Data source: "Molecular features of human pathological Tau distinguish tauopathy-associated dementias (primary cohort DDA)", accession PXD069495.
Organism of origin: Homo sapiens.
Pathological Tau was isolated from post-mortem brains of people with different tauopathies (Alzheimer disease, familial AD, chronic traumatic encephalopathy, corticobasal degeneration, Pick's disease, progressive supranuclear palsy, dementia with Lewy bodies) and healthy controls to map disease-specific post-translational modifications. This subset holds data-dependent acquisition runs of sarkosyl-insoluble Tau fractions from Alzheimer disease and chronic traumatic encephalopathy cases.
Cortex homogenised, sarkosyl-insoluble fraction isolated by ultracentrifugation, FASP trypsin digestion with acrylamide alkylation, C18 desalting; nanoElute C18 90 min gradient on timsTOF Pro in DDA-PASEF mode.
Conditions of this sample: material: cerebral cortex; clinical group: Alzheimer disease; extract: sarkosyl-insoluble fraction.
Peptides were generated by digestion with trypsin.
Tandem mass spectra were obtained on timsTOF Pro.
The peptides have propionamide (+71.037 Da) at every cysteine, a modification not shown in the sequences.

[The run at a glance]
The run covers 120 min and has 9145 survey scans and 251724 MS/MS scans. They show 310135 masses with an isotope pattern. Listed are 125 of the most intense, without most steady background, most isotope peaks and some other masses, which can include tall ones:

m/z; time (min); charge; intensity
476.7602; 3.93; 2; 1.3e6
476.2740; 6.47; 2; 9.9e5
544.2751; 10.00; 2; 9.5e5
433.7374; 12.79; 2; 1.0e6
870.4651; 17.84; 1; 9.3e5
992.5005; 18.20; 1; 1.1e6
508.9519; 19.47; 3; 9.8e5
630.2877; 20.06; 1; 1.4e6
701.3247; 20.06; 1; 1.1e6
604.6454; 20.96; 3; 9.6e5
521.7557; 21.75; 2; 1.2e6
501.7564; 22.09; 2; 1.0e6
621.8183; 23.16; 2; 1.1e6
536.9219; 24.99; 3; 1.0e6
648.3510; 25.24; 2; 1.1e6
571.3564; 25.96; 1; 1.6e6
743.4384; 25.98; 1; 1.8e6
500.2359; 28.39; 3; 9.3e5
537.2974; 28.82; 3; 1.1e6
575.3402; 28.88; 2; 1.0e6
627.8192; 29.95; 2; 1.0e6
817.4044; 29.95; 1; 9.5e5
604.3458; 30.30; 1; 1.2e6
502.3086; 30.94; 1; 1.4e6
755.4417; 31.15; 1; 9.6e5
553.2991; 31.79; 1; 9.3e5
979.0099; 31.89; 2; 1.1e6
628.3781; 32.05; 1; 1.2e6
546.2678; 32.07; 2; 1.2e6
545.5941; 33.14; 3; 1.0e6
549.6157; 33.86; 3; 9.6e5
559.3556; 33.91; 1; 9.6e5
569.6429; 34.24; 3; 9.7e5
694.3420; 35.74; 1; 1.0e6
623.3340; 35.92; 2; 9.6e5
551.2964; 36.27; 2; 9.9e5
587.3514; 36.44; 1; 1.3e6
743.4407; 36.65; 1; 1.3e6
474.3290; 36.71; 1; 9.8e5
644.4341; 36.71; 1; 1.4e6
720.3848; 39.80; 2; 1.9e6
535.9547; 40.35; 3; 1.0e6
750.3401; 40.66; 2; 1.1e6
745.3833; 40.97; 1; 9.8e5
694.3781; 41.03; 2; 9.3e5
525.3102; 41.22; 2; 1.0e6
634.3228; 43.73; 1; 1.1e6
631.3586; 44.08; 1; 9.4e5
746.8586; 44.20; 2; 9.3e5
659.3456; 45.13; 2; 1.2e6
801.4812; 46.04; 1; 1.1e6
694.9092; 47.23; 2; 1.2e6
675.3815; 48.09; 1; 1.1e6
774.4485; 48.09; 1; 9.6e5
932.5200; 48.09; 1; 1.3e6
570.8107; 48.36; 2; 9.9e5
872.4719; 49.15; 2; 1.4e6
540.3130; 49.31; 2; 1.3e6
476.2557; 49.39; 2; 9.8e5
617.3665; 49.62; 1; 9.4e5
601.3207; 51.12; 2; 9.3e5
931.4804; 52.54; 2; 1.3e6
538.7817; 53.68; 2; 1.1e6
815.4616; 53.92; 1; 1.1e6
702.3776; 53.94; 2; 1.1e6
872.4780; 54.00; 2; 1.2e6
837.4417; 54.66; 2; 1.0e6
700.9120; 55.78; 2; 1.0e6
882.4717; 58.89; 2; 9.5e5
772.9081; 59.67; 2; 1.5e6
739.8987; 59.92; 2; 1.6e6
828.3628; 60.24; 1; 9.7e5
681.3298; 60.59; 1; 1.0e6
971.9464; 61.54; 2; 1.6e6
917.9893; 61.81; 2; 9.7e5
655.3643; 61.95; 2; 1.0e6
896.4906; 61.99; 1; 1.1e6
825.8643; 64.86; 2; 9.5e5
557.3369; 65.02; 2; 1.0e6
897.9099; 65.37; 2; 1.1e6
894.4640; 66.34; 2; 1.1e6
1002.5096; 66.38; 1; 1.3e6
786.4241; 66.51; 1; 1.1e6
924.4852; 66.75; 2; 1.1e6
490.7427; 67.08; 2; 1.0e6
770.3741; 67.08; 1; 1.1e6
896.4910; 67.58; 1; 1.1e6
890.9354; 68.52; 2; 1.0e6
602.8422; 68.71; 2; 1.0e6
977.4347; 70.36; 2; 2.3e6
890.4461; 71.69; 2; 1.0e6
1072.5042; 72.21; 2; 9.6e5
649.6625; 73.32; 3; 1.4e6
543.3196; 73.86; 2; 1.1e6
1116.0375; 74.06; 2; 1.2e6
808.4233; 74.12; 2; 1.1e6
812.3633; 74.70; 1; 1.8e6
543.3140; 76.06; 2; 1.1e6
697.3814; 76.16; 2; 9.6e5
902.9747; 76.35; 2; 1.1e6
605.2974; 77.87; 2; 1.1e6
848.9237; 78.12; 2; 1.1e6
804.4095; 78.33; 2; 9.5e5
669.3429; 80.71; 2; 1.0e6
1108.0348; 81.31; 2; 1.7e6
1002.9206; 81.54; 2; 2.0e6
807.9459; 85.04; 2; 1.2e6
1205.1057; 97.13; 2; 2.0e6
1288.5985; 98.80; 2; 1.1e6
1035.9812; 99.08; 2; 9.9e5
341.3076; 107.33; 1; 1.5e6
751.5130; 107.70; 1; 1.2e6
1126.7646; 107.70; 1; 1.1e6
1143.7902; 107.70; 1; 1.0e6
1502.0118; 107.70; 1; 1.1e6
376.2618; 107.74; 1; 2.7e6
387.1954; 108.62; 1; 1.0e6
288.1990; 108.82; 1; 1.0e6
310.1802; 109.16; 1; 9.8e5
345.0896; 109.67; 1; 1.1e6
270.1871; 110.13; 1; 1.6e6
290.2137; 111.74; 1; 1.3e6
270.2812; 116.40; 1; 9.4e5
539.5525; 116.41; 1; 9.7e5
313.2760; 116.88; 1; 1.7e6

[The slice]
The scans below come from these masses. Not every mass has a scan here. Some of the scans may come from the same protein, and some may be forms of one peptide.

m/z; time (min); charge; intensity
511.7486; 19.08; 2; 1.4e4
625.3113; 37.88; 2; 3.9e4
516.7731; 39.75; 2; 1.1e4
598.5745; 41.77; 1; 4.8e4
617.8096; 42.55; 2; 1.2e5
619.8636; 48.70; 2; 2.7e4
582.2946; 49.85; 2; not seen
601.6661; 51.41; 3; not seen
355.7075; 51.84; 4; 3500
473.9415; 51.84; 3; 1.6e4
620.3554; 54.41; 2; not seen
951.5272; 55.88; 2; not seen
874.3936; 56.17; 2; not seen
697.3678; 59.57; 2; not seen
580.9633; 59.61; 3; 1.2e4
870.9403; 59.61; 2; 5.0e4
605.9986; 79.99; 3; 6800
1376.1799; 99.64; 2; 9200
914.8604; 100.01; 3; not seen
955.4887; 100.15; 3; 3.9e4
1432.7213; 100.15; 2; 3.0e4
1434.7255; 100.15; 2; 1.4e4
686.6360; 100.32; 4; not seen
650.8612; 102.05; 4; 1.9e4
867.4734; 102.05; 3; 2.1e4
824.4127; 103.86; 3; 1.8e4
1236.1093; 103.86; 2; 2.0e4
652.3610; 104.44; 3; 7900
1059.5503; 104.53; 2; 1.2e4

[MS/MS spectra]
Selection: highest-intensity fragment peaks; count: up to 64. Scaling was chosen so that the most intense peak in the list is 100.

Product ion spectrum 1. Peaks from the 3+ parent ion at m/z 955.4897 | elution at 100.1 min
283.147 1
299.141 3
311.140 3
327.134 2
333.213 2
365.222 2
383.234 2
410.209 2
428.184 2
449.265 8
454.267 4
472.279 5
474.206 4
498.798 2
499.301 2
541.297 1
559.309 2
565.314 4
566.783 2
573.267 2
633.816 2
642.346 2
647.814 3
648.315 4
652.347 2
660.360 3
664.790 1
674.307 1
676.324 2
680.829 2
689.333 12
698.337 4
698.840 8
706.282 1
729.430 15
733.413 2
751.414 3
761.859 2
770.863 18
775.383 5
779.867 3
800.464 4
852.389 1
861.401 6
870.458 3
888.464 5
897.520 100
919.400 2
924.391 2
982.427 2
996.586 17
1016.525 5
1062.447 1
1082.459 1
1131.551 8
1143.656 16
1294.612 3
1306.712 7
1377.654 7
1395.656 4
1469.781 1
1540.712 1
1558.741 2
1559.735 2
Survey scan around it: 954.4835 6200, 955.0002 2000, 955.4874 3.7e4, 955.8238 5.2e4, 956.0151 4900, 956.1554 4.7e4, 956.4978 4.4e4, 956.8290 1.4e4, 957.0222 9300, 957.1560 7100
Peak identities:
ion	m/z
y(3)	333.213
y(6)	729.430
y(6)^2	365.222
y(7)	800.464
y(8)	897.520
y(8)^2	449.265
y(9)	996.586
y(9)^2	498.798
y(10)	1143.656
y(11)	1306.712
y(12)	1469.781
b(5)	472.279
b(6)	559.309
b(7)	660.360
b(8)	775.383
b(9)	888.464
b(10)	1016.525
b(11)	1131.551
b(12)	1294.612
b(13)	1395.656
b(14)	1558.741
b(4)-H2O	383.234
b(5)-H2O	454.267
b(6)-H2O	541.297
b(7)-H2O	642.346
b(9)-H2O	870.458
b(13)-H2O	1377.654
b(14)-H2O	1540.712
internal YF-CO	283.147
internal YY-CO	299.141
internal YF	311.140
internal YY	327.134
internal YFV	410.209
internal YTY	428.184
internal YYF	474.206
internal PAPWL	565.314
internal YYFV	573.267
internal PAPWLS	652.347
y(9)^2 13C	499.301
b(14) 13C	1559.735
Top candidate: IVTSASTDLQDYTYYFVPAPWLSVK
Confidence: confident
Source protein: AP-2 complex subunit alpha-2 (AP2A2, O94973)

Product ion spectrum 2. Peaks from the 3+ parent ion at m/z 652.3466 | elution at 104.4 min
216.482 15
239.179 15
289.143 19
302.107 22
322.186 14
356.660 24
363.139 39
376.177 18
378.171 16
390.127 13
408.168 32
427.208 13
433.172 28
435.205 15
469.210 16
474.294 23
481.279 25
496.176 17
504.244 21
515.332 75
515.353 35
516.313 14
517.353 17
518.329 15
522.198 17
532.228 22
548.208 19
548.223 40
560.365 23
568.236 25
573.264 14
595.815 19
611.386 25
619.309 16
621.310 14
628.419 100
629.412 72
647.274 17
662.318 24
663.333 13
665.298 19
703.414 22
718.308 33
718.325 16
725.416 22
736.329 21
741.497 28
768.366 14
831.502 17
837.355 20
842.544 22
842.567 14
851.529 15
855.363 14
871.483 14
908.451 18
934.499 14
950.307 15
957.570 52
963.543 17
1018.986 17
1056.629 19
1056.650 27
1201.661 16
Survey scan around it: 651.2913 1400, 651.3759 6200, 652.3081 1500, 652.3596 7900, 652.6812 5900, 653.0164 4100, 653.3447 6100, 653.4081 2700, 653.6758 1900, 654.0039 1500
Peak identities:
ion	m/z
y(4)	515.332
y(5)	628.419
y(6)	741.497
y(7)	842.544
y(8)	957.570
b(6)	736.329
y(5)-NH3	611.386
b(6)-H2O	718.325
Top candidate: AVDYTWYVDTILNLIR
Confidence: probable
Source protein: AP-2 complex subunit alpha-2 (AP2A2, O94973)

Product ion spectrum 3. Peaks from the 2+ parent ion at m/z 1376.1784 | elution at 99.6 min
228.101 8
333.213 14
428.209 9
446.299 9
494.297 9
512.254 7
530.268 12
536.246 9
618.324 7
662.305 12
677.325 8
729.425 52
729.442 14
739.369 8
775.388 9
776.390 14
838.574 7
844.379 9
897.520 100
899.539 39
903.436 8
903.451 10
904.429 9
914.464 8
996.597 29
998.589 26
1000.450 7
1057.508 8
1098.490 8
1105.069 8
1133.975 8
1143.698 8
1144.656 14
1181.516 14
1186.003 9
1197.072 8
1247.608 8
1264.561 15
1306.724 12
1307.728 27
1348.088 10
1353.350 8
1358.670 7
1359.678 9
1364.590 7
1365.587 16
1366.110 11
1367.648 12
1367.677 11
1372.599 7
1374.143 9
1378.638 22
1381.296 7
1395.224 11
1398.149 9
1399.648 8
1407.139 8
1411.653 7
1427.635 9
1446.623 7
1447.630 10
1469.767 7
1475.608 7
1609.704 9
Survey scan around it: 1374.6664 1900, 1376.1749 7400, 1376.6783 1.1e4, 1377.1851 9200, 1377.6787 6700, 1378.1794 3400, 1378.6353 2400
Relative to scan 1, this peptide measures about 113.11 Da lighter. Shared peaks include that scan's y(3), y(6), y(8), y(9), y(11) and y(12). Moved by the same mass: that scan's b(10) to 903.436 (b(9) here), b(12) to 1181.516 (b(11) here).
Peak identities:
ion	m/z
y(3)	333.213
y(4)	446.299
y(6)	729.425
y(8)	897.520
y(9)	996.597
y(11)	1306.724
y(12)	1469.767
y(20)^2	1197.072
b(7)	662.305
b(8)	775.388
b(9)	903.436
b(11)	1181.516
b(5)-H2O	428.209
b(10)-H2O	1000.450
b(12)-H2O	1264.561
b(13)-H2O	1427.635
prec-NH3^2	1367.677
Top candidate: VTSASTDLQDYTYYFVPAPWLSVK
Confidence: confident
Source protein: AP-2 complex subunit alpha-2 (AP2A2, O94973)

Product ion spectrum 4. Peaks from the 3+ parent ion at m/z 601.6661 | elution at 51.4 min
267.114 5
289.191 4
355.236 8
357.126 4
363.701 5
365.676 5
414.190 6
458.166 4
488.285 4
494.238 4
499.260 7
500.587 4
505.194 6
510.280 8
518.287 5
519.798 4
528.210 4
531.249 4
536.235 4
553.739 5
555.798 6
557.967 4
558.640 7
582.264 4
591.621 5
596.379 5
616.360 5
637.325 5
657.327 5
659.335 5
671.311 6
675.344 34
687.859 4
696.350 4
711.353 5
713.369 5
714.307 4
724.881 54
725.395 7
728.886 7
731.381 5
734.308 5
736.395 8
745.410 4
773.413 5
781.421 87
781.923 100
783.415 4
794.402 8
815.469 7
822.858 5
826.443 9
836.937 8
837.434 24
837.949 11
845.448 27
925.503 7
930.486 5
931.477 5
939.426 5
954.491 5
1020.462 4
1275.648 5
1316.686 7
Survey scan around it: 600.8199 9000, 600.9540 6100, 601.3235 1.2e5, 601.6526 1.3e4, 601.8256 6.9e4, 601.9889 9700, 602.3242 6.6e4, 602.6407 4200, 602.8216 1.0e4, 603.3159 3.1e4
Peak identities:
ion	m/z
y(3)	289.191
y(6)	637.325
y(7)	736.395
y(12)^2	675.344
y(13)^2	724.881
y(14)^2	781.421
y(15)^2	845.448
b(3)	355.236
y(15)-NH3^2	836.937
internal INRD	499.260
y(14)^2 13C	781.923
Top candidate: IQIVINRDDVQGYAAK
Confidence: probable
Source protein: AP-2 complex subunit alpha-2 (AP2A2, O94973)

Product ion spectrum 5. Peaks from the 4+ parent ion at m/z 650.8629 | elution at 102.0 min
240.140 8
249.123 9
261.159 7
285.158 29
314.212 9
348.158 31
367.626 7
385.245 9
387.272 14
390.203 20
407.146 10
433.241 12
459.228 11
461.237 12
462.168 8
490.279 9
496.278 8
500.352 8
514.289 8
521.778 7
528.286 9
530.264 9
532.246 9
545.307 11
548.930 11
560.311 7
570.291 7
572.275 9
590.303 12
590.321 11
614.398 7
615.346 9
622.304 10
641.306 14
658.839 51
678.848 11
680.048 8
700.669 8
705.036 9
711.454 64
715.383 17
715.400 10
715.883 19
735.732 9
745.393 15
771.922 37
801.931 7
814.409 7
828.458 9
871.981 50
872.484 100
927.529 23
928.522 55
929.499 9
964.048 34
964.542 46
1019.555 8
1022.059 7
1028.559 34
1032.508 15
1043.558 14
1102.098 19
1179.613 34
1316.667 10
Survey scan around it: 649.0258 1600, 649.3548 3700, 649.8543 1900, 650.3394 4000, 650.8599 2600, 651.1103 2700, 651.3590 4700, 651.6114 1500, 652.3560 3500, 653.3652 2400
Peak identities:
ion	m/z
y(3)	387.272
y(4)	500.352
y(5)	614.398
y(6)	711.454
y(8)	927.529
y(9)^2	521.778
y(10)	1179.613
y(10)^2	590.303
y(11)	1316.667
y(11)^2	658.839
y(12)^2	715.383
y(13)^2	771.922
y(14)^2	828.458
y(15)^2	871.981
y(16)^2	928.522
y(17)^2	964.048
y(18)^2	1028.559
y(19)^2	1102.098
b(3)	285.158
b(5)	545.307
b(7)	745.393
y(18)-H2O^2	1019.555
b(5)-NH3	528.286
internal LF	261.159
internal FEA	348.158
internal AISL	385.245
internal LFE	390.203
internal LFEA	461.237
y(12)^2 13C	715.883
y(15)^2 13C	872.484
y(17)^2 13C	964.542
Top candidate: NAVLFEAISLIIHHDSEPNLLVR
Confidence: confident
Source protein: AP-2 complex subunit alpha-2 (AP2A2, O94973)

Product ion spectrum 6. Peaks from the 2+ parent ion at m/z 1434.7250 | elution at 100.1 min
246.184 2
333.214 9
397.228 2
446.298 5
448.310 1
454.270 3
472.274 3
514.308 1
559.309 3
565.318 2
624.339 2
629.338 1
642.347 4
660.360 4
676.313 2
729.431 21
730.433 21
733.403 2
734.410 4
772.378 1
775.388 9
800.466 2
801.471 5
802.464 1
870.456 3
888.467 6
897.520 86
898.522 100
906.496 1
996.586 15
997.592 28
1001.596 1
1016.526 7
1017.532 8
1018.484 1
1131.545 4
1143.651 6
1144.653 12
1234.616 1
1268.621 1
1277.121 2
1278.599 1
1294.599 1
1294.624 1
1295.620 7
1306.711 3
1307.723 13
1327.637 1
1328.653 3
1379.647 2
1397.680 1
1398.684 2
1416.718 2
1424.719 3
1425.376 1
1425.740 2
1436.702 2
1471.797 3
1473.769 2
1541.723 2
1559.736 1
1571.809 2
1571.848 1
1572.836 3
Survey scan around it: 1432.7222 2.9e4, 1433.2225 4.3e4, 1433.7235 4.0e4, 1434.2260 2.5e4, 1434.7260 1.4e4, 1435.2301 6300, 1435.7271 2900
Peak identities: no ion series assigned
Top candidate: no peptide assigned

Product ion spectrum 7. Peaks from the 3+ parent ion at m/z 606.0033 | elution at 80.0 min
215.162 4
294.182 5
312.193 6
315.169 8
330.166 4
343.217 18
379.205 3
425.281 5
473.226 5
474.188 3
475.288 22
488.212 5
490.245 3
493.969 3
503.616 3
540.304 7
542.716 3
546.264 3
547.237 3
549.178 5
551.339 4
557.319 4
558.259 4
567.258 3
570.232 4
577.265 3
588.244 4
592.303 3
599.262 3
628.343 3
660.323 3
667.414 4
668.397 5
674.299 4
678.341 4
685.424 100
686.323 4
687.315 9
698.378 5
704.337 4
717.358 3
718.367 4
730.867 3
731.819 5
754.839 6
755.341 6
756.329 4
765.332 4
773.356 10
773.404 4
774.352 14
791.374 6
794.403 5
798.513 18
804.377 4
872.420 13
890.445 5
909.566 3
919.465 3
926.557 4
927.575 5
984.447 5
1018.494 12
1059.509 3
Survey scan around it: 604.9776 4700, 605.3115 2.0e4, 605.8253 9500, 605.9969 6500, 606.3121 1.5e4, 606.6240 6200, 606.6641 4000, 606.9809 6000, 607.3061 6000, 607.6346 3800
Peak identities:
ion	m/z
y(4)	475.288
y(6)	685.424
y(6)^2	343.217
y(7)	798.513
y(8)	926.557
b(7)	704.337
b(8)	791.374
b(9)	890.445
b(10)	1018.494
y(6)-H2O	667.414
y(6)-NH3	668.397
b(6)-NH3	588.244
b(7)-H2O	686.323
b(7)-NH3	687.315
b(8)-H2O	773.356
b(8)-NH3	774.352
b(9)-H2O	872.420
internal PIT-H2O	294.182
internal PIT	312.193
internal SVQ	315.169
Top candidate: GGTFQNVSVQLPITLNK
Confidence: probable
Source protein: AP-2 complex subunit alpha-2 (AP2A2, O94973)

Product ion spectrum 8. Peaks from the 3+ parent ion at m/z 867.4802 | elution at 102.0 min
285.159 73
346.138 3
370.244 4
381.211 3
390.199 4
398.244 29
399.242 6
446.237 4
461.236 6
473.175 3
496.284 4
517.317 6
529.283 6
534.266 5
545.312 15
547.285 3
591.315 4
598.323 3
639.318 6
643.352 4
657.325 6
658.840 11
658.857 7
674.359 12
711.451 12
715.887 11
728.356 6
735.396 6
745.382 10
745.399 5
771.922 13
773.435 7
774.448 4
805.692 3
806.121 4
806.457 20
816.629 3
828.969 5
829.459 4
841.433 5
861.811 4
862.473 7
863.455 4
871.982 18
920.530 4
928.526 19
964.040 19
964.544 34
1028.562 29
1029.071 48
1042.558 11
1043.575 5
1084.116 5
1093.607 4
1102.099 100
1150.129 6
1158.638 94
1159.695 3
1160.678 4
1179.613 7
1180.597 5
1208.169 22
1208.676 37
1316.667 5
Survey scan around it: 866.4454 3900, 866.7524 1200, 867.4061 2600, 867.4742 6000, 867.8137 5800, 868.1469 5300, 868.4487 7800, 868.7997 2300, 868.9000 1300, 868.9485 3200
The same neutral mass as scan 5, in a different charge state and at about the same time. Recurring here: that scan's y(11), y(11)^2, y(13)^2, y(15)^2, y(16)^2, y(17)^2, y(18)^2 and y(19)^2.
Peak identities:
ion	m/z
y(6)	711.451
y(9)	1042.558
y(10)	1179.613
y(11)	1316.667
y(11)^2	658.840
y(13)^2	771.922
y(15)^2	871.982
y(16)^2	928.526
y(17)^2	964.040
y(18)^2	1028.562
y(19)^2	1102.099
y(20)^2	1158.638
y(21)^2	1208.169
y(22)^3	829.459
b(3)	285.159
b(4)	398.244
b(5)	545.312
b(6)	674.359
b(7)	745.382
y(3)-NH3	370.244
y(15)-NH3^2	863.455
y(20)-NH3^2	1150.129
b(4)-NH3	381.211
b(6)-NH3	657.325
b(7)-NH3	728.356
b(8)-NH3	841.433
a(5)	517.317
prec-NH3^3	861.811
internal LFEA	461.236
y(17)^2 13C	964.544
y(18)^2 13C	1029.071
y(21)^2 13C	1208.676
Top candidate: NAVLFEAISLIIHHDSEPNLLVR
Confidence: confident
Source protein: AP-2 complex subunit alpha-2 (AP2A2, O94973)

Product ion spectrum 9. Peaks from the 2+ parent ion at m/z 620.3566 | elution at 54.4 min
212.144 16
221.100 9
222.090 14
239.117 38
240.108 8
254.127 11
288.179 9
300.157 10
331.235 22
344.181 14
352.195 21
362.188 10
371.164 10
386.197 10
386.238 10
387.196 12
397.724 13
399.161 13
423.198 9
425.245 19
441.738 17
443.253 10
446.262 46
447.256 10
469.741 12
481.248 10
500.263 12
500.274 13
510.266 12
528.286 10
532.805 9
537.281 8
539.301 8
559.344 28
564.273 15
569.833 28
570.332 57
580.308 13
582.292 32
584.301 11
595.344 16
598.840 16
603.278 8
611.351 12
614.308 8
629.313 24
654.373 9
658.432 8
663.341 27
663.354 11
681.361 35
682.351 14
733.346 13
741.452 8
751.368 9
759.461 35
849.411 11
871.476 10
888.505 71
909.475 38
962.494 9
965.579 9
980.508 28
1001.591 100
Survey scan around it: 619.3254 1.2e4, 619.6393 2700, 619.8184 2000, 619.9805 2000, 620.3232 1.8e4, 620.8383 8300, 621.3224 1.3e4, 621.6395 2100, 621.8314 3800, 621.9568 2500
Peak identities:
ion	m/z
y(3)	331.235
y(4)	446.262
y(5)	559.344
y(7)	759.461
y(8)	888.505
y(9)	1001.591
y(10)^2	569.833
b(2)	239.117
b(3)	352.195
b(4)	481.248
b(5)	582.292
b(6)	681.361
b(7)^2	397.724
b(8)	909.475
b(9)	980.508
y(7)-H2O	741.452
y(8)-NH3	871.476
b(2)-H2O	221.100
b(5)-H2O	564.273
b(6)-H2O	663.341
b(9)-H2O	962.494
prec-H2O^2	611.351
internal IN(+0.98)A	300.157
internal IET	344.181
internal IETV	443.253
Top candidate: THIETVIN(+0.98)ALK
Confidence: confident
Source protein: AP-2 complex subunit alpha-2 (AP2A2, O94973)

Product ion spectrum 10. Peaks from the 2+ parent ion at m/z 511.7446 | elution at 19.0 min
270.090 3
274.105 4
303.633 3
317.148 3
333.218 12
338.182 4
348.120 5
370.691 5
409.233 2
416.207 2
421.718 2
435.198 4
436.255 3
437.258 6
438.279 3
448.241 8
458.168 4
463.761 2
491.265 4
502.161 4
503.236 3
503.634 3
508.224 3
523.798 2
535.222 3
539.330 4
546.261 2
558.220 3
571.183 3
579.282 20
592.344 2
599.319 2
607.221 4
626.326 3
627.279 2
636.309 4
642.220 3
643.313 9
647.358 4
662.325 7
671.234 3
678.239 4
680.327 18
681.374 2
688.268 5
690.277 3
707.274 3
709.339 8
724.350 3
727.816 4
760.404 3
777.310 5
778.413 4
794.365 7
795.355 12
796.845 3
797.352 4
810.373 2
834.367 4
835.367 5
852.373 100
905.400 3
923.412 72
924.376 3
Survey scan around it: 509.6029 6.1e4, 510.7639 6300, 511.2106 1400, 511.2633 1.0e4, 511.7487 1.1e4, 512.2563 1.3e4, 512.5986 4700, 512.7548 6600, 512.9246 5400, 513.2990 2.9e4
Peak identities:
ion	m/z
y(4)	448.241
y(5)	579.282
y(6)	680.327
y(7)	795.355
y(8)	852.373
y(9)	923.412
b(7)	690.277
b(8)	777.310
y(6)-H2O	662.325
y(8)-H2O	834.367
y(9)-H2O	905.400
prec-NH3^2	503.236
internal GDT	274.105
internal DTM	348.120
Top candidate: VAGDTMDSVK
Confidence: confident
Source protein: AP-2 complex subunit alpha-2 (AP2A2, O94973)

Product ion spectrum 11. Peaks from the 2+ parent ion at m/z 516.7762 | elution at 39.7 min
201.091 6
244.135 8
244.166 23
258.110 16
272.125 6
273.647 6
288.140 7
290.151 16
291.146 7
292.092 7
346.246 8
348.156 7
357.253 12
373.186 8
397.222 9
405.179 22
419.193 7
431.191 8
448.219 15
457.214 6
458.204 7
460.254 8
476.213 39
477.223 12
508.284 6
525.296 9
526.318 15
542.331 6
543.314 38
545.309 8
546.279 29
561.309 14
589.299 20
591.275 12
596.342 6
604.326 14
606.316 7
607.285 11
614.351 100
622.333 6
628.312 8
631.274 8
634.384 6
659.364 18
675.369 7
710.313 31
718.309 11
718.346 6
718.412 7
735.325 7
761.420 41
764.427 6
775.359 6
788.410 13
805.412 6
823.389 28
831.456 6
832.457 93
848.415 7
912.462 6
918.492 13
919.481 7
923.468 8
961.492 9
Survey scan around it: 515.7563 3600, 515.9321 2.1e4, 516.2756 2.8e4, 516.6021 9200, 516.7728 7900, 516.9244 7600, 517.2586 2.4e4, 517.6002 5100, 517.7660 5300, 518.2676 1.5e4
Peak identities:
ion	m/z
y(2)	244.166
y(3)	357.253
y(5)	543.314
y(6)	614.351
y(7)	761.420
y(8)	832.457
y(9)	961.492
b(3)	272.125
b(4)	419.193
y(6)-H2O	596.342
internal AGE	258.110
internal AFA	290.151
internal EAF	348.156
internal FAGE	405.179
Top candidate: AEAFAGEIPK
Confidence: confident
Source protein: AP-2 complex subunit alpha-2 (AP2A2, O94973)

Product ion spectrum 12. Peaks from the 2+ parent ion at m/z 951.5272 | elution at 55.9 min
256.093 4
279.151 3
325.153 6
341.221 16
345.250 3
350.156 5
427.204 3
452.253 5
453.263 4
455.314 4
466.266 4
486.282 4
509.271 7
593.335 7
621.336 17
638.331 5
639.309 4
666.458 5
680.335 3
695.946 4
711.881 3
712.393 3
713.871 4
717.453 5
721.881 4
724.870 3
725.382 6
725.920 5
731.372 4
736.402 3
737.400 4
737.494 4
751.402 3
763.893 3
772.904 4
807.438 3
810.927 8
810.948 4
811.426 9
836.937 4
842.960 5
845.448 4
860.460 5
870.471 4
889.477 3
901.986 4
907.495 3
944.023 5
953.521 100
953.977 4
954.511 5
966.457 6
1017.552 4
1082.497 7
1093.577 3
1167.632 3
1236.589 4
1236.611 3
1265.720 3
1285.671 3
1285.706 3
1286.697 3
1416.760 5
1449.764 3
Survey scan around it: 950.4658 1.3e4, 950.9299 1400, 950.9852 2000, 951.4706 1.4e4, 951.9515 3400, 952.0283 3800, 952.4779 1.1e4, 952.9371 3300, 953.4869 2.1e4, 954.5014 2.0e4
Against scan 4, the neutral mass is about 99.06 Da heavier. Shared peaks include scan 4's y(7), y(13)^2 and y(15)^2.
Peak identities:
ion	m/z
y(4)	452.253
y(5)	509.271
y(7)	736.402
y(9)	966.457
y(11)	1236.589
y(13)^2	724.870
y(15)^2	845.448
y(16)^2	901.986
b(3)	341.221
b(6)	666.458
b(11)	1265.720
b(14)^2	807.438
b(15)^2	842.960
y(14)-NH3^2	772.904
y(15)-NH3^2	836.937
Top candidate: VIQIVINRDDVQGYAAK
Confidence: confident
Source protein: AP-2 complex subunit alpha-2 (AP2A2, O94973)

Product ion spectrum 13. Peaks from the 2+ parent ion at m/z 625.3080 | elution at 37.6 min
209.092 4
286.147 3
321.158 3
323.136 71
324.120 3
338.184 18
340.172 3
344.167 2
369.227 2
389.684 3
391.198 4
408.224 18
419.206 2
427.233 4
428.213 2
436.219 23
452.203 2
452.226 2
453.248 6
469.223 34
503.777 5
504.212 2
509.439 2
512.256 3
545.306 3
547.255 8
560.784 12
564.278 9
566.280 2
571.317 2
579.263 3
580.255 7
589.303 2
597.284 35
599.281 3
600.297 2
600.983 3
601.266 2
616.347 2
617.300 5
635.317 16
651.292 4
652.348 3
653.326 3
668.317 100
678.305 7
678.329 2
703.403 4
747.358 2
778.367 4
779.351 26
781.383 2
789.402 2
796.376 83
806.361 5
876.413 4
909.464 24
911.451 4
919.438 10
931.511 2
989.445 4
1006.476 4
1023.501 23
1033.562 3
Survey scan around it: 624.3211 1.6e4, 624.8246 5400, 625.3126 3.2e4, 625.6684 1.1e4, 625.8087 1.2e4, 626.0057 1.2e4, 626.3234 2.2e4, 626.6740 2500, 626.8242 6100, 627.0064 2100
Peak identities:
ion	m/z
y(2)	338.184
y(3)	469.223
y(4)	597.284
y(5)	668.317
y(6)	796.376
y(7)	909.464
y(8)	1023.501
y(8)^2	512.256
y(9)^2	560.784
b(6)	653.326
b(7)	781.383
y(2)-NH3	321.158
y(3)-NH3	452.203
y(4)-NH3	580.255
y(5)-NH3	651.292
y(6)-NH3	779.351
y(8)-NH3	1006.476
b(2)-H2O	209.092
b(3)-H2O	323.136
b(3)-NH3	324.120
b(4)-H2O	436.219
b(5)-H2O	564.278
b(6)-H2O	635.317
internal NLQA	427.233
internal PNLQ	453.248
Top candidate: EPNLQAQMYR
Confidence: confident
Source protein: AP-2 complex subunit alpha-2 (AP2A2, O94973)

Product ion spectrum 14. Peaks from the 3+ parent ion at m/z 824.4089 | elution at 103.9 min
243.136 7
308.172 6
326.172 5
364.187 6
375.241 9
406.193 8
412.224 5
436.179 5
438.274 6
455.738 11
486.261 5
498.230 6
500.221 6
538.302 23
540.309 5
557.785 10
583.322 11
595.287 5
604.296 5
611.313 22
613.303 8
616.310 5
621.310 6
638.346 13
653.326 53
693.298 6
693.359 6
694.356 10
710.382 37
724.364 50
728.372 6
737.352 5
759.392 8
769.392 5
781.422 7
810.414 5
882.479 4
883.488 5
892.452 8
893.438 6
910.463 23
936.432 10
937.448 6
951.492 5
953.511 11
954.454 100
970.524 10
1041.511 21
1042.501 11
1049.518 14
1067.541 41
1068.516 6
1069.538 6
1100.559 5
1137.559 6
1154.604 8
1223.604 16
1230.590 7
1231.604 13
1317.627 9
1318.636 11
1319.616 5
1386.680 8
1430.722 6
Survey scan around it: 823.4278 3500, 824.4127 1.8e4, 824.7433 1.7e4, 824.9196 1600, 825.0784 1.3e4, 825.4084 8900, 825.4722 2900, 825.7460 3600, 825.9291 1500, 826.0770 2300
Peak identities:
ion	m/z
y(3)	375.241
y(4)	538.302
y(5)	653.326
y(6)	724.364
y(8)	954.454
y(9)	1067.541
y(10)	1230.590
y(11)	1317.627
y(12)	1430.722
b(5)	498.230
b(6)	611.313
b(7)	710.382
b(8)	781.422
b(9)	910.463
b(10)	1041.511
b(11)	1154.604
y(8)-H2O	936.432
y(9)-H2O	1049.518
b(7)-NH3	693.359
b(9)-H2O	892.452
b(9)-NH3	893.438
b(11)-NH3	1137.559
b(12)-H2O	1223.604
b(13)-H2O	1386.680
a(6)	583.322
internal LE	243.136
internal LSY	364.187
internal PQIV	438.274
y(11) 13C	1318.636
Top candidate: SNAPQIVAEMLSYLETADYSIR
Confidence: confident
Source protein: AP-2 complex subunit alpha-2 (AP2A2, O94973)

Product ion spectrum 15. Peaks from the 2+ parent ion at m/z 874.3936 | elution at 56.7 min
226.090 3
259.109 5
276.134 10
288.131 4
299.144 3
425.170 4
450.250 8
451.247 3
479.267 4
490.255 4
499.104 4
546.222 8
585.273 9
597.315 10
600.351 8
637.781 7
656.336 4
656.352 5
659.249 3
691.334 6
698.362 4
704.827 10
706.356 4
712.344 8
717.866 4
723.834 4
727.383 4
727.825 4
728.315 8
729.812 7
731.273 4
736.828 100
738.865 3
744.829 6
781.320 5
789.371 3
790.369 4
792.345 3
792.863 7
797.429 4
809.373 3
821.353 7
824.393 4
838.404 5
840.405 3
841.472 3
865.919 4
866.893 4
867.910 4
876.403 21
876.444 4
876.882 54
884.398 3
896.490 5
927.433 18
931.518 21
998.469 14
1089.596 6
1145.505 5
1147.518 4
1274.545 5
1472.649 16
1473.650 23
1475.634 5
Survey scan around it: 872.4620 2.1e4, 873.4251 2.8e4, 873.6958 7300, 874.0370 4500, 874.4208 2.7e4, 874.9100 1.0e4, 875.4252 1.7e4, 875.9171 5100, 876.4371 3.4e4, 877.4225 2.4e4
Peak identities:
ion	m/z
y(3)	450.250
y(4)	597.315
y(5)	712.344
y(6)	840.405
y(7)	927.433
y(8)	998.469
y(9)	1145.505
y(10)	1274.545
y(10)^2	637.781
y(12)	1472.649
y(12)^2	736.828
b(2)	276.134
b(7)	821.353
y(12)-CH4SO^2	704.827
y(12)-H2O^2	727.825
y(12)-NH3^2	728.315
y(13)-NH3^2	792.345
b(2)-NH3	259.109
b(5)-H2O	585.273
internal PTEM(+15.99)A	546.222
y(12) 13C	1473.650
Top candidate: FQPTEM(+15.99)ASQDFFQR
Confidence: confident
Source protein: AP-2 complex subunit alpha-2 (AP2A2, O94973)

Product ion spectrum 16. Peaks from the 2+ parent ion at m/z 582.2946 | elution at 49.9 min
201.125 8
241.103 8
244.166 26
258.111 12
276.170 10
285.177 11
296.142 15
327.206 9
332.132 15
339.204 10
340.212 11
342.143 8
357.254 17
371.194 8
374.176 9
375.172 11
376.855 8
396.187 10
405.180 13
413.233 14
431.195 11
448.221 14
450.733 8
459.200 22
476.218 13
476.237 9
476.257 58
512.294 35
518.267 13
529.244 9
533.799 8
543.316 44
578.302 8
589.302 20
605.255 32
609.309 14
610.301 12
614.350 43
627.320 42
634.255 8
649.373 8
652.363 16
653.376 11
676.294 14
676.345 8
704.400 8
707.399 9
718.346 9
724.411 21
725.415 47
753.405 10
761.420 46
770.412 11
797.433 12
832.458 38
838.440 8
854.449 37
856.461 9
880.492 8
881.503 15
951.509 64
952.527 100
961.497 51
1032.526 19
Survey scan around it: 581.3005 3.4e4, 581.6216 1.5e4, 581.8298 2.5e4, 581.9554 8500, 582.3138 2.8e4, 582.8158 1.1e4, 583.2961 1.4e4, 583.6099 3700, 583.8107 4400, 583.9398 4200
Compared with scan 11, the neutral mass is about 131.04 Da heavier. Recurring here: scan 11's y(2), y(3), y(5), y(6), y(7), y(8) and y(9).
Peak identities:
ion	m/z
y(2)	244.166
y(3)	357.254
y(5)	543.316
y(6)	614.350
y(7)	761.420
y(8)	832.458
y(9)	961.497
y(10)	1032.526
b(3)	332.132
internal AGEI	371.194
internal FAGE	405.180
Top candidate: MAEAFAGEIPK
Confidence: confident
Source protein: AP-2 complex subunit alpha-2 (AP2A2, O94973)

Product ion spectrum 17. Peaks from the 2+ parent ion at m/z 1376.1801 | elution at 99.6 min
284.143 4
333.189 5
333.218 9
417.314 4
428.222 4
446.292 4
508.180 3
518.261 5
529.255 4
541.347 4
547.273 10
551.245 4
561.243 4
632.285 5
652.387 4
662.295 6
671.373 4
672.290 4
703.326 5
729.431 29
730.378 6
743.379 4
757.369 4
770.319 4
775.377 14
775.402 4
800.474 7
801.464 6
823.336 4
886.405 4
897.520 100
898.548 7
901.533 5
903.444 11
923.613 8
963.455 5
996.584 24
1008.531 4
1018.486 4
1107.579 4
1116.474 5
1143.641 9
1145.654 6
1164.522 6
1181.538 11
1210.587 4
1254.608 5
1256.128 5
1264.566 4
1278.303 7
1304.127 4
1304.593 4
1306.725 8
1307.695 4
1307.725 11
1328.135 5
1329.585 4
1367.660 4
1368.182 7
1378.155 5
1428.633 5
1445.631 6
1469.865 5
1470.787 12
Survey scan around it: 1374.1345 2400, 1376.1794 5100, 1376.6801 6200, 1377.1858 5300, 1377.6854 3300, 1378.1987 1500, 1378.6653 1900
The same precursor as scan 3 and at about the same time. Recurring here: that scan's b(9), b(11), y(3), y(4), y(6), y(8), y(9) and y(11).
Peak identities:
ion	m/z
y(3)	333.218
y(4)	446.292
y(6)	729.431
y(7)	800.474
y(8)	897.520
y(9)	996.584
y(10)	1143.641
y(11)	1306.725
b(6)	547.273
b(7)	662.295
b(8)	775.377
b(9)	903.444
b(10)	1018.486
b(11)	1181.538
b(13)	1445.631
b(5)-H2O	428.222
b(6)-H2O	529.255
b(8)-H2O	757.369
b(9)-NH3	886.405
b(11)-NH3	1164.522
b(12)-H2O	1264.566
b(13)-NH3	1428.633
prec-NH3^2	1367.660
y(11) 13C	1307.725
Top candidate: VTSASTDLQDYTYYFVPAPWLSVK
Confidence: confident
Source protein: AP-2 complex subunit alpha-2 (AP2A2, O94973)

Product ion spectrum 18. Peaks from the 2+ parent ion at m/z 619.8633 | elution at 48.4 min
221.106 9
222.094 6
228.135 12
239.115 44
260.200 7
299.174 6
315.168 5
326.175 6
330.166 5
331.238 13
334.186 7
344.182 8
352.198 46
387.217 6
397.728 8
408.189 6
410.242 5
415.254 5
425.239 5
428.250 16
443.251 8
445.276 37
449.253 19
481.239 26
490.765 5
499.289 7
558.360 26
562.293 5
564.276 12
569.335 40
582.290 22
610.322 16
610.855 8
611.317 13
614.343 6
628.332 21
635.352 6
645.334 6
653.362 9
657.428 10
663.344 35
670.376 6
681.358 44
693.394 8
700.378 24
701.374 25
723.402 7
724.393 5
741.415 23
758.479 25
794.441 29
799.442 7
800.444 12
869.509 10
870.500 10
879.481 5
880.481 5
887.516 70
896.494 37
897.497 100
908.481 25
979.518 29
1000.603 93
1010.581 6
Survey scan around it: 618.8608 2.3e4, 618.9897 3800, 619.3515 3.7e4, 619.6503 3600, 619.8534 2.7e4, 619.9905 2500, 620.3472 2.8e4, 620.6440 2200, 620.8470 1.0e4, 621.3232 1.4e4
Compared with scan 9, this peptide measures about 0.99 Da lighter. Recurring here: scan 9's b(2), b(3), b(4), b(5), b(6), b(7)^2 and y(3). Shifted by that mass: that scan's b(8) to 908.481, b(9) to 979.518, y(4) to 445.276, y(5) to 558.360, y(7) to 758.479.
Peak identities:
ion	m/z
y(2)	260.200
y(3)	331.238
y(4)	445.276
y(5)	558.360
y(6)	657.428
y(7)	758.479
y(8)	887.516
y(9)	1000.603
y(10)^2	569.335
b(2)	239.115
b(3)	352.198
b(4)	481.239
b(5)	582.290
b(6)	681.358
b(7)	794.441
b(7)^2	397.728
b(8)	908.481
b(9)	979.518
y(4)-NH3	428.250
y(8)-H2O	869.509
y(8)-NH3	870.500
b(2)-H2O	221.106
b(3)-H2O	334.186
b(5)-H2O	564.276
b(6)-H2O	663.344
a(6)	653.362
prec-H2O^2	610.855
internal IN	228.135
internal INA	299.174
internal ETV	330.166
internal IET	344.182
internal IETV	443.251
Top candidate: THIETVINALK
Confidence: confident
Source protein: AP-2 complex subunit alpha-2 (AP2A2, O94973)

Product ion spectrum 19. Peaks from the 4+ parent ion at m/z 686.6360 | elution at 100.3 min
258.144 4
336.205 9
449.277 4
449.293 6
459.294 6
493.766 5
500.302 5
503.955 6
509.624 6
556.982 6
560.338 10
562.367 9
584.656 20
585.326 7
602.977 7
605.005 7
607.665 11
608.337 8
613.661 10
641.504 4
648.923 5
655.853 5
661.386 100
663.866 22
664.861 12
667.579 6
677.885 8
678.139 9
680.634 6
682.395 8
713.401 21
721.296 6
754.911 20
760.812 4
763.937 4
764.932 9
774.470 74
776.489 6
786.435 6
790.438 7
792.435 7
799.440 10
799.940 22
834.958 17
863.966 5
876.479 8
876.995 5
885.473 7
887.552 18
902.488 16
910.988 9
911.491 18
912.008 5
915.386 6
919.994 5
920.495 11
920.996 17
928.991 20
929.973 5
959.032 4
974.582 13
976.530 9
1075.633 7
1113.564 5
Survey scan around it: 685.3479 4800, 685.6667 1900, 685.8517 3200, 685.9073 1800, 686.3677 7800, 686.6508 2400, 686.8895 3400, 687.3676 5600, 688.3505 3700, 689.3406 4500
Peak identities:
ion	m/z
y(4)	459.294
y(5)	560.338
y(6)	661.386
y(7)	774.470
y(8)	887.552
y(9)	974.582
y(10)	1075.633
b(3)	336.205
b(4)	449.293
b(5)	562.367
b(7)	792.435
b(8)	920.495
b(12)^2	663.866
b(13)^2	713.401
b(14)^3	509.624
b(15)^2	799.440
b(16)^2	834.958
b(16)^3	556.982
b(17)^2	885.473
b(18)^2	928.991
y(2)-NH3	258.144
b(8)-H2O	902.488
b(14)-H2O^2	754.911
b(15)-H2O^2	790.438
b(17)-H2O^2	876.479
b(18)-H2O^2	919.994
b(19)-H2O^2	976.530
prec-NH3^4	682.395
Top candidate: VVHLLN(+0.98)DQHLGVVTAATSLITTLAQK
Confidence: likely
Lower-ranked matches: VVHLLNDQ(+0.98)HLGVVTAATSLITTLAQK (unlikely)
Too few site-determining ions to place the modification firmly.
Source protein: AP-2 complex subunit alpha-2 (AP2A2, O94973)

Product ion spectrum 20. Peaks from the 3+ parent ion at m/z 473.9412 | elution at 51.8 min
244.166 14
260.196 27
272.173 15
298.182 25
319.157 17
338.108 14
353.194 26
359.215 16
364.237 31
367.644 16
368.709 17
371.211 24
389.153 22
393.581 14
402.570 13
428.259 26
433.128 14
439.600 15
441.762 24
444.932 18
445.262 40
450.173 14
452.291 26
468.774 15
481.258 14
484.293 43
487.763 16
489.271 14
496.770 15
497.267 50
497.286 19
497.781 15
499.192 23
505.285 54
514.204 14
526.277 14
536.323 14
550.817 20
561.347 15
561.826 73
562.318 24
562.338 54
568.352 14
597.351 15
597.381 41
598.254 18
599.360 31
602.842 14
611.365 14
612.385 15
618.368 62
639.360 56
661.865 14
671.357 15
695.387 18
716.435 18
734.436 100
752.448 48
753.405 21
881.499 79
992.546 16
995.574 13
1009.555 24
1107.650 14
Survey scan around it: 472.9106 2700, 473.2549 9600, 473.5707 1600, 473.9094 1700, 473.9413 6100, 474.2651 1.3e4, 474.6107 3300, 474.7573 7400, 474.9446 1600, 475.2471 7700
Peak identities:
ion	m/z
y(3)	371.211
y(4)	484.293
y(5)	597.381
y(6)	734.436
y(7)	881.499
y(8)	1009.555
y(8)^2	505.285
y(9)^2	561.826
y(10)^2	618.368
y(11)^3	444.932
b(3)	298.182
b(8)^2	468.774
y(3)-H2O	353.194
y(6)-H2O	716.435
y(6)-NH3^2	359.215
y(8)-NH3	992.546
y(8)-NH3^2	496.770
internal HLL	364.237
internal PLIQ	452.291
internal IQFH	526.277
internal PLIQF	599.360
Top candidate: SPLIQFHLLHSK
Confidence: confident
Source protein: AP-2 complex subunit alpha-2 (AP2A2, O94973)

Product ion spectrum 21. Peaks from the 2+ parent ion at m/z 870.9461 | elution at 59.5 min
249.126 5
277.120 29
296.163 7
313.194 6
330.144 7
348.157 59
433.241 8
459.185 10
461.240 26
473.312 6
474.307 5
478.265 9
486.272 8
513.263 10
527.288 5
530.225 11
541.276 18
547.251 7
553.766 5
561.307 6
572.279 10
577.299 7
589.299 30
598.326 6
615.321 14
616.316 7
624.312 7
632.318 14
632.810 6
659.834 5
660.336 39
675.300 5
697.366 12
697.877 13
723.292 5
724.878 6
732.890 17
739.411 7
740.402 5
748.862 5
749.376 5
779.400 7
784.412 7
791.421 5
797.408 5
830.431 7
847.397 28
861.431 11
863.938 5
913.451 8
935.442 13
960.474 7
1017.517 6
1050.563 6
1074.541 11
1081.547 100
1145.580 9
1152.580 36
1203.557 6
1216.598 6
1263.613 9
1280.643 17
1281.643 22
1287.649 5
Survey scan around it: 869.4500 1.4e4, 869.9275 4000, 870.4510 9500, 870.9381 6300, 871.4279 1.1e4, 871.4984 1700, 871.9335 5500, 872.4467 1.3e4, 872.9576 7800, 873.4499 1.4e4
Peak identities:
ion	m/z
y(4)	473.312
y(6)	739.411
y(7)	913.451
y(9)	1081.547
y(9)^2	541.276
y(10)	1152.580
y(11)	1280.643
y(12)^2	697.366
y(13)^2	732.890
y(14)^2	797.408
b(2)	277.120
b(3)	348.157
b(4)	461.240
b(5)	589.299
b(6)	660.336
y(11)-NH3	1263.613
y(11)-NH3^2	632.318
b(3)-H2O	330.144
b(5)-NH3	572.279
a(2)	249.126
a(5)	561.307
internal PACHEN	723.292
y(11) 13C	1281.643
Top candidate: FEALQAPACHENLVK
Confidence: confident
Source protein: AP-2 complex subunit alpha-2 (AP2A2, O94973)

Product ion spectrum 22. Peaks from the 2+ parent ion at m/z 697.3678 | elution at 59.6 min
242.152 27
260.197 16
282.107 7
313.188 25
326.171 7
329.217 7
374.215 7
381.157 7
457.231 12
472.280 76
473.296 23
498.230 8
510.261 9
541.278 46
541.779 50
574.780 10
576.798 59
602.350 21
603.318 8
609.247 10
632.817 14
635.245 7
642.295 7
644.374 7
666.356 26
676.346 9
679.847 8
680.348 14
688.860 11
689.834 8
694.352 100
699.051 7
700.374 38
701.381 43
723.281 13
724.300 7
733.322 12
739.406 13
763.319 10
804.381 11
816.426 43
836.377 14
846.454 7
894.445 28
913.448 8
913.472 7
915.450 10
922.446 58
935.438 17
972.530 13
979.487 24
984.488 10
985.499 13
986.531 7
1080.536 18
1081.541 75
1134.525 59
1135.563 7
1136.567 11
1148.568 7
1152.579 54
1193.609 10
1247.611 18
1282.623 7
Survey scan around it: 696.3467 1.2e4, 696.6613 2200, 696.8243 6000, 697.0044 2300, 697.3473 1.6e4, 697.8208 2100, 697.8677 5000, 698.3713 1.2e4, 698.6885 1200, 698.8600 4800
Compared with scan 21, this peptide measures about 347.16 Da lighter. The peaks in common include scan 21's y(6), y(7), y(9), y(9)^2 and y(10). Shifted by that mass: that scan's b(6) to 313.188 (b(3) here).
Peak identities:
ion	m/z
y(5)	602.350
y(6)	739.406
y(7)	913.448
y(7)^2	457.231
y(8)	984.488
y(9)	1081.541
y(9)^2	541.278
y(10)	1152.579
y(10)^2	576.798
b(2)	242.152
b(3)	313.188
b(10)	1148.568
b(10)^2	574.780
b(11)	1247.611
y(10)-NH3	1135.563
prec-NH3^2	688.860
internal PACHE	609.247
y(9)^2 13C	541.779
Top candidate: LQAPACHENLVK
Confidence: confident
Source protein: AP-2 complex subunit alpha-2 (AP2A2, O94973)

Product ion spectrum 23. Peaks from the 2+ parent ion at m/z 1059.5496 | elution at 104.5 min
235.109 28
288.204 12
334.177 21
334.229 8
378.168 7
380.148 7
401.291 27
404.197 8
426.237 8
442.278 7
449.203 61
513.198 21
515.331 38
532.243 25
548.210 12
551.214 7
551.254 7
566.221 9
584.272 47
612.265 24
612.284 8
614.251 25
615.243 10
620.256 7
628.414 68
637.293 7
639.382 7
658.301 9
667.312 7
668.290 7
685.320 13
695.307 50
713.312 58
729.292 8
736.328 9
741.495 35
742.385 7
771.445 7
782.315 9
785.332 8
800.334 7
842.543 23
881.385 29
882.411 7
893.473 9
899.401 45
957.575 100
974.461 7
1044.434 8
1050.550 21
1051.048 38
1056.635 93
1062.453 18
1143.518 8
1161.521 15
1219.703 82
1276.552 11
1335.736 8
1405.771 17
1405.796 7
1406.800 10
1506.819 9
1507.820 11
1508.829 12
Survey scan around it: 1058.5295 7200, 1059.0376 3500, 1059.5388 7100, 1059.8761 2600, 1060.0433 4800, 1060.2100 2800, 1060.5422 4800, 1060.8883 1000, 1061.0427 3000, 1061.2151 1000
Against scan 2, this peptide measures about 163.07 Da heavier. Recurring here: that scan's y(4), y(5), y(6), y(7) and y(8). Moved by the same mass: that scan's b(6) to 899.401 (b(7) here).
Peak identities:
ion	m/z
y(2)	288.204
y(3)	401.291
y(4)	515.331
y(5)	628.414
y(6)	741.495
y(7)	842.543
y(8)	957.575
y(9)	1056.635
y(10)	1219.703
y(11)	1405.796
y(12)	1506.819
b(2)	235.109
b(3)	334.177
b(4)	449.203
b(5)	612.265
b(6)	713.312
b(7)	899.401
b(8)	1062.453
b(9)	1161.521
b(10)	1276.552
b(6)-H2O	695.307
b(7)-H2O	881.385
b(8)-H2O	1044.434
b(9)-H2O	1143.518
a(5)	584.272
a(6)	685.320
prec-H2O^2	1050.550
prec-NH3^2	1051.048
internal VDY	378.168
internal DYT	380.148
internal DYTW	566.221
y(11) 13C	1406.800
y(12) 13C	1507.820
y(12) 13C2	1508.829
Top candidate: YAVDYTWYVDTILNLIR
Confidence: confident
Source protein: AP-2 complex subunit alpha-2 (AP2A2, O94973)

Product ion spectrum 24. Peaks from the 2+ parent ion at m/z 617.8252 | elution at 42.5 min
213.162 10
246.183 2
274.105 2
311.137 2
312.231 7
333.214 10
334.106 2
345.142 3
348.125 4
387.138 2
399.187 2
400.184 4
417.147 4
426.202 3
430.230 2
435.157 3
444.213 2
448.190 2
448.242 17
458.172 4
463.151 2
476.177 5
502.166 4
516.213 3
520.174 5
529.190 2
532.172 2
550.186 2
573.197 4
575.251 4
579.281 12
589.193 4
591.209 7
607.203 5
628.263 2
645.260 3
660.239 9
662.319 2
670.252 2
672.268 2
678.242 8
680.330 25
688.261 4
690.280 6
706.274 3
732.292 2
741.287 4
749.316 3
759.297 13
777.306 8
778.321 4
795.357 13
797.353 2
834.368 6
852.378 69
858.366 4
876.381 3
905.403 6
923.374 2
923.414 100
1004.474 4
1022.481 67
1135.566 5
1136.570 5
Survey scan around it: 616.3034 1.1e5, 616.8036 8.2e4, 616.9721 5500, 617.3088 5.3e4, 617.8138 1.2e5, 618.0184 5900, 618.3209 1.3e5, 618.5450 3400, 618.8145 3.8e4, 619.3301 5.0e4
Compared with scan 10, this peptide measures about 212.16 Da heavier. The peaks in common include scan 10's y(4), y(5), y(6), y(7), y(8) and y(9).
Peak identities:
ion	m/z
y(2)	246.183
y(3)	333.214
y(4)	448.242
y(5)	579.281
y(6)	680.330
y(7)	795.357
y(8)	852.378
y(9)	923.414
y(10)	1022.481
y(11)	1135.566
b(2)	213.162
b(3)	312.231
y(4)-H2O	430.230
y(6)-H2O	662.319
y(7)-NH3	778.321
y(8)-H2O	834.368
y(9)-H2O	905.403
y(10)-H2O	1004.474
internal GDT	274.105
internal MDS	334.106
internal AGDT	345.142
internal DTM	348.125
internal TMDS	435.157
internal DTMD	463.151
y(11) 13C	1136.570
Top candidate: VLVAGDTMDSVK
Confidence: confident
Source protein: AP-2 complex subunit alpha-2 (AP2A2, O94973)

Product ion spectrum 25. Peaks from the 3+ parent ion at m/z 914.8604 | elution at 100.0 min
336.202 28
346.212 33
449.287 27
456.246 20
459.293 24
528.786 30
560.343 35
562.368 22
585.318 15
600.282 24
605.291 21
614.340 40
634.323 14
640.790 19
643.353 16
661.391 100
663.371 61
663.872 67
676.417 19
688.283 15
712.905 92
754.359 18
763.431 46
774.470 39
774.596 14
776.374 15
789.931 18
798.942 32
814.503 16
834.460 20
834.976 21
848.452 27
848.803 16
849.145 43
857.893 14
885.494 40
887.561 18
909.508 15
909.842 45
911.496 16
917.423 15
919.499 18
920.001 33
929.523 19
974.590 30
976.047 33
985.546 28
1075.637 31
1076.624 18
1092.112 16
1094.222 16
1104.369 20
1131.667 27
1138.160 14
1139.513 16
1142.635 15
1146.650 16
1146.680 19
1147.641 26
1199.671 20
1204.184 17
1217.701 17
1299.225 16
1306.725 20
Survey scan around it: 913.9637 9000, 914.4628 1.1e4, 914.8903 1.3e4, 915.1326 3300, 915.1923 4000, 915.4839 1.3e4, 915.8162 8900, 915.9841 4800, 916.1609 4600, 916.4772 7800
Peak identities:
ion	m/z
y(3)	346.212
y(4)	459.293
y(5)	560.343
y(6)	661.391
y(7)	774.470
y(8)	887.561
y(9)	974.590
y(10)	1075.637
y(11)	1146.680
y(12)	1217.701
y(22)^2	1147.641
y(23)^2	1204.184
b(3)	336.202
b(4)	449.287
b(5)	562.368
b(6)	676.417
b(8)	919.499
b(9)^2	528.786
b(10)^2	585.318
b(12)^2	663.371
b(13)^2	712.905
b(14)^2	763.431
b(15)^2	798.942
b(16)^2	834.460
b(21)^2	1092.112
b(22)^2	1142.635
b(15)-H2O^2	789.931
b(18)-NH3^2	920.001
b(19)-H2O^2	976.047
internal LLND	456.246
b(12)^2 13C	663.872
Top candidate: VVHLLNDQHLGVVTAATSLITTLAQK
Confidence: confident
Source protein: AP-2 complex subunit alpha-2 (AP2A2, O94973)

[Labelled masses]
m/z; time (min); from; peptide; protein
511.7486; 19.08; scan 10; VAGDTMDSVK; AP2A2
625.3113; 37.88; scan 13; EPNLQAQMYR; AP2A2
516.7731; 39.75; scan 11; AEAFAGEIPK; AP2A2
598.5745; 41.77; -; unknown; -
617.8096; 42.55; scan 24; VLVAGDTMDSVK; AP2A2
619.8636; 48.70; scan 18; THIETVINALK; AP2A2
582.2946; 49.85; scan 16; MAEAFAGEIPK; AP2A2
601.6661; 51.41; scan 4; IQIVINRDDVQGYAAK; AP2A2
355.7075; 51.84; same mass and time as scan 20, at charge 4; SPLIQFHLLHSK; AP2A2
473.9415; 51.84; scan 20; SPLIQFHLLHSK; AP2A2
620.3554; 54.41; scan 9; THIETVIN(+0.98)ALK; AP2A2
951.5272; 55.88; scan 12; VIQIVINRDDVQGYAAK; AP2A2
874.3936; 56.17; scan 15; FQPTEM(+15.99)ASQDFFQR; AP2A2
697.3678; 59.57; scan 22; LQAPACHENLVK; AP2A2
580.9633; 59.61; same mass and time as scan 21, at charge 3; FEALQAPACHENLVK; AP2A2
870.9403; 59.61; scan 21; FEALQAPACHENLVK; AP2A2
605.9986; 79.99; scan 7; GGTFQNVSVQLPITLNK; AP2A2
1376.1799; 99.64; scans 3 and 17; VTSASTDLQDYTYYFVPAPWLSVK; AP2A2
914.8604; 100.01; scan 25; VVHLLNDQHLGVVTAATSLITTLAQK; AP2A2
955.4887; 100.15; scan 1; IVTSASTDLQDYTYYFVPAPWLSVK; AP2A2
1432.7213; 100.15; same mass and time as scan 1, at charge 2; IVTSASTDLQDYTYYFVPAPWLSVK; AP2A2
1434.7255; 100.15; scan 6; unknown; -
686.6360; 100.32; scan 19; VVHLLN(+0.98)DQHLGVVTAATSLITTLAQK (site uncertain); AP2A2
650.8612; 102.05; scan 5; NAVLFEAISLIIHHDSEPNLLVR; AP2A2
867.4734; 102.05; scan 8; NAVLFEAISLIIHHDSEPNLLVR; AP2A2
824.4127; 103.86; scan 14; SNAPQIVAEMLSYLETADYSIR; AP2A2
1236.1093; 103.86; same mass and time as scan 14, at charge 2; SNAPQIVAEMLSYLETADYSIR; AP2A2
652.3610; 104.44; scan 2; AVDYTWYVDTILNLIR; AP2A2
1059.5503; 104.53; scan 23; YAVDYTWYVDTILNLIR; AP2A2

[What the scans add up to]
- Scans 1, 2, 3, 4, 5, 7, 8, 9, 10, 11, 12, 13, 14, 15, 16, 17, 18, 19, 20, 21, 22, 23, 24 and 25: 20 peptides of AP-2 complex subunit alpha-2 (AP2A2, O94973). These scans cover residues 143-165, 192-217, 236-260, 306-328, 367-377, 399-420, 434-450, 464-480, 483-497, 517-528, 809-825, 827-840 and 908-917 of its 939 residues.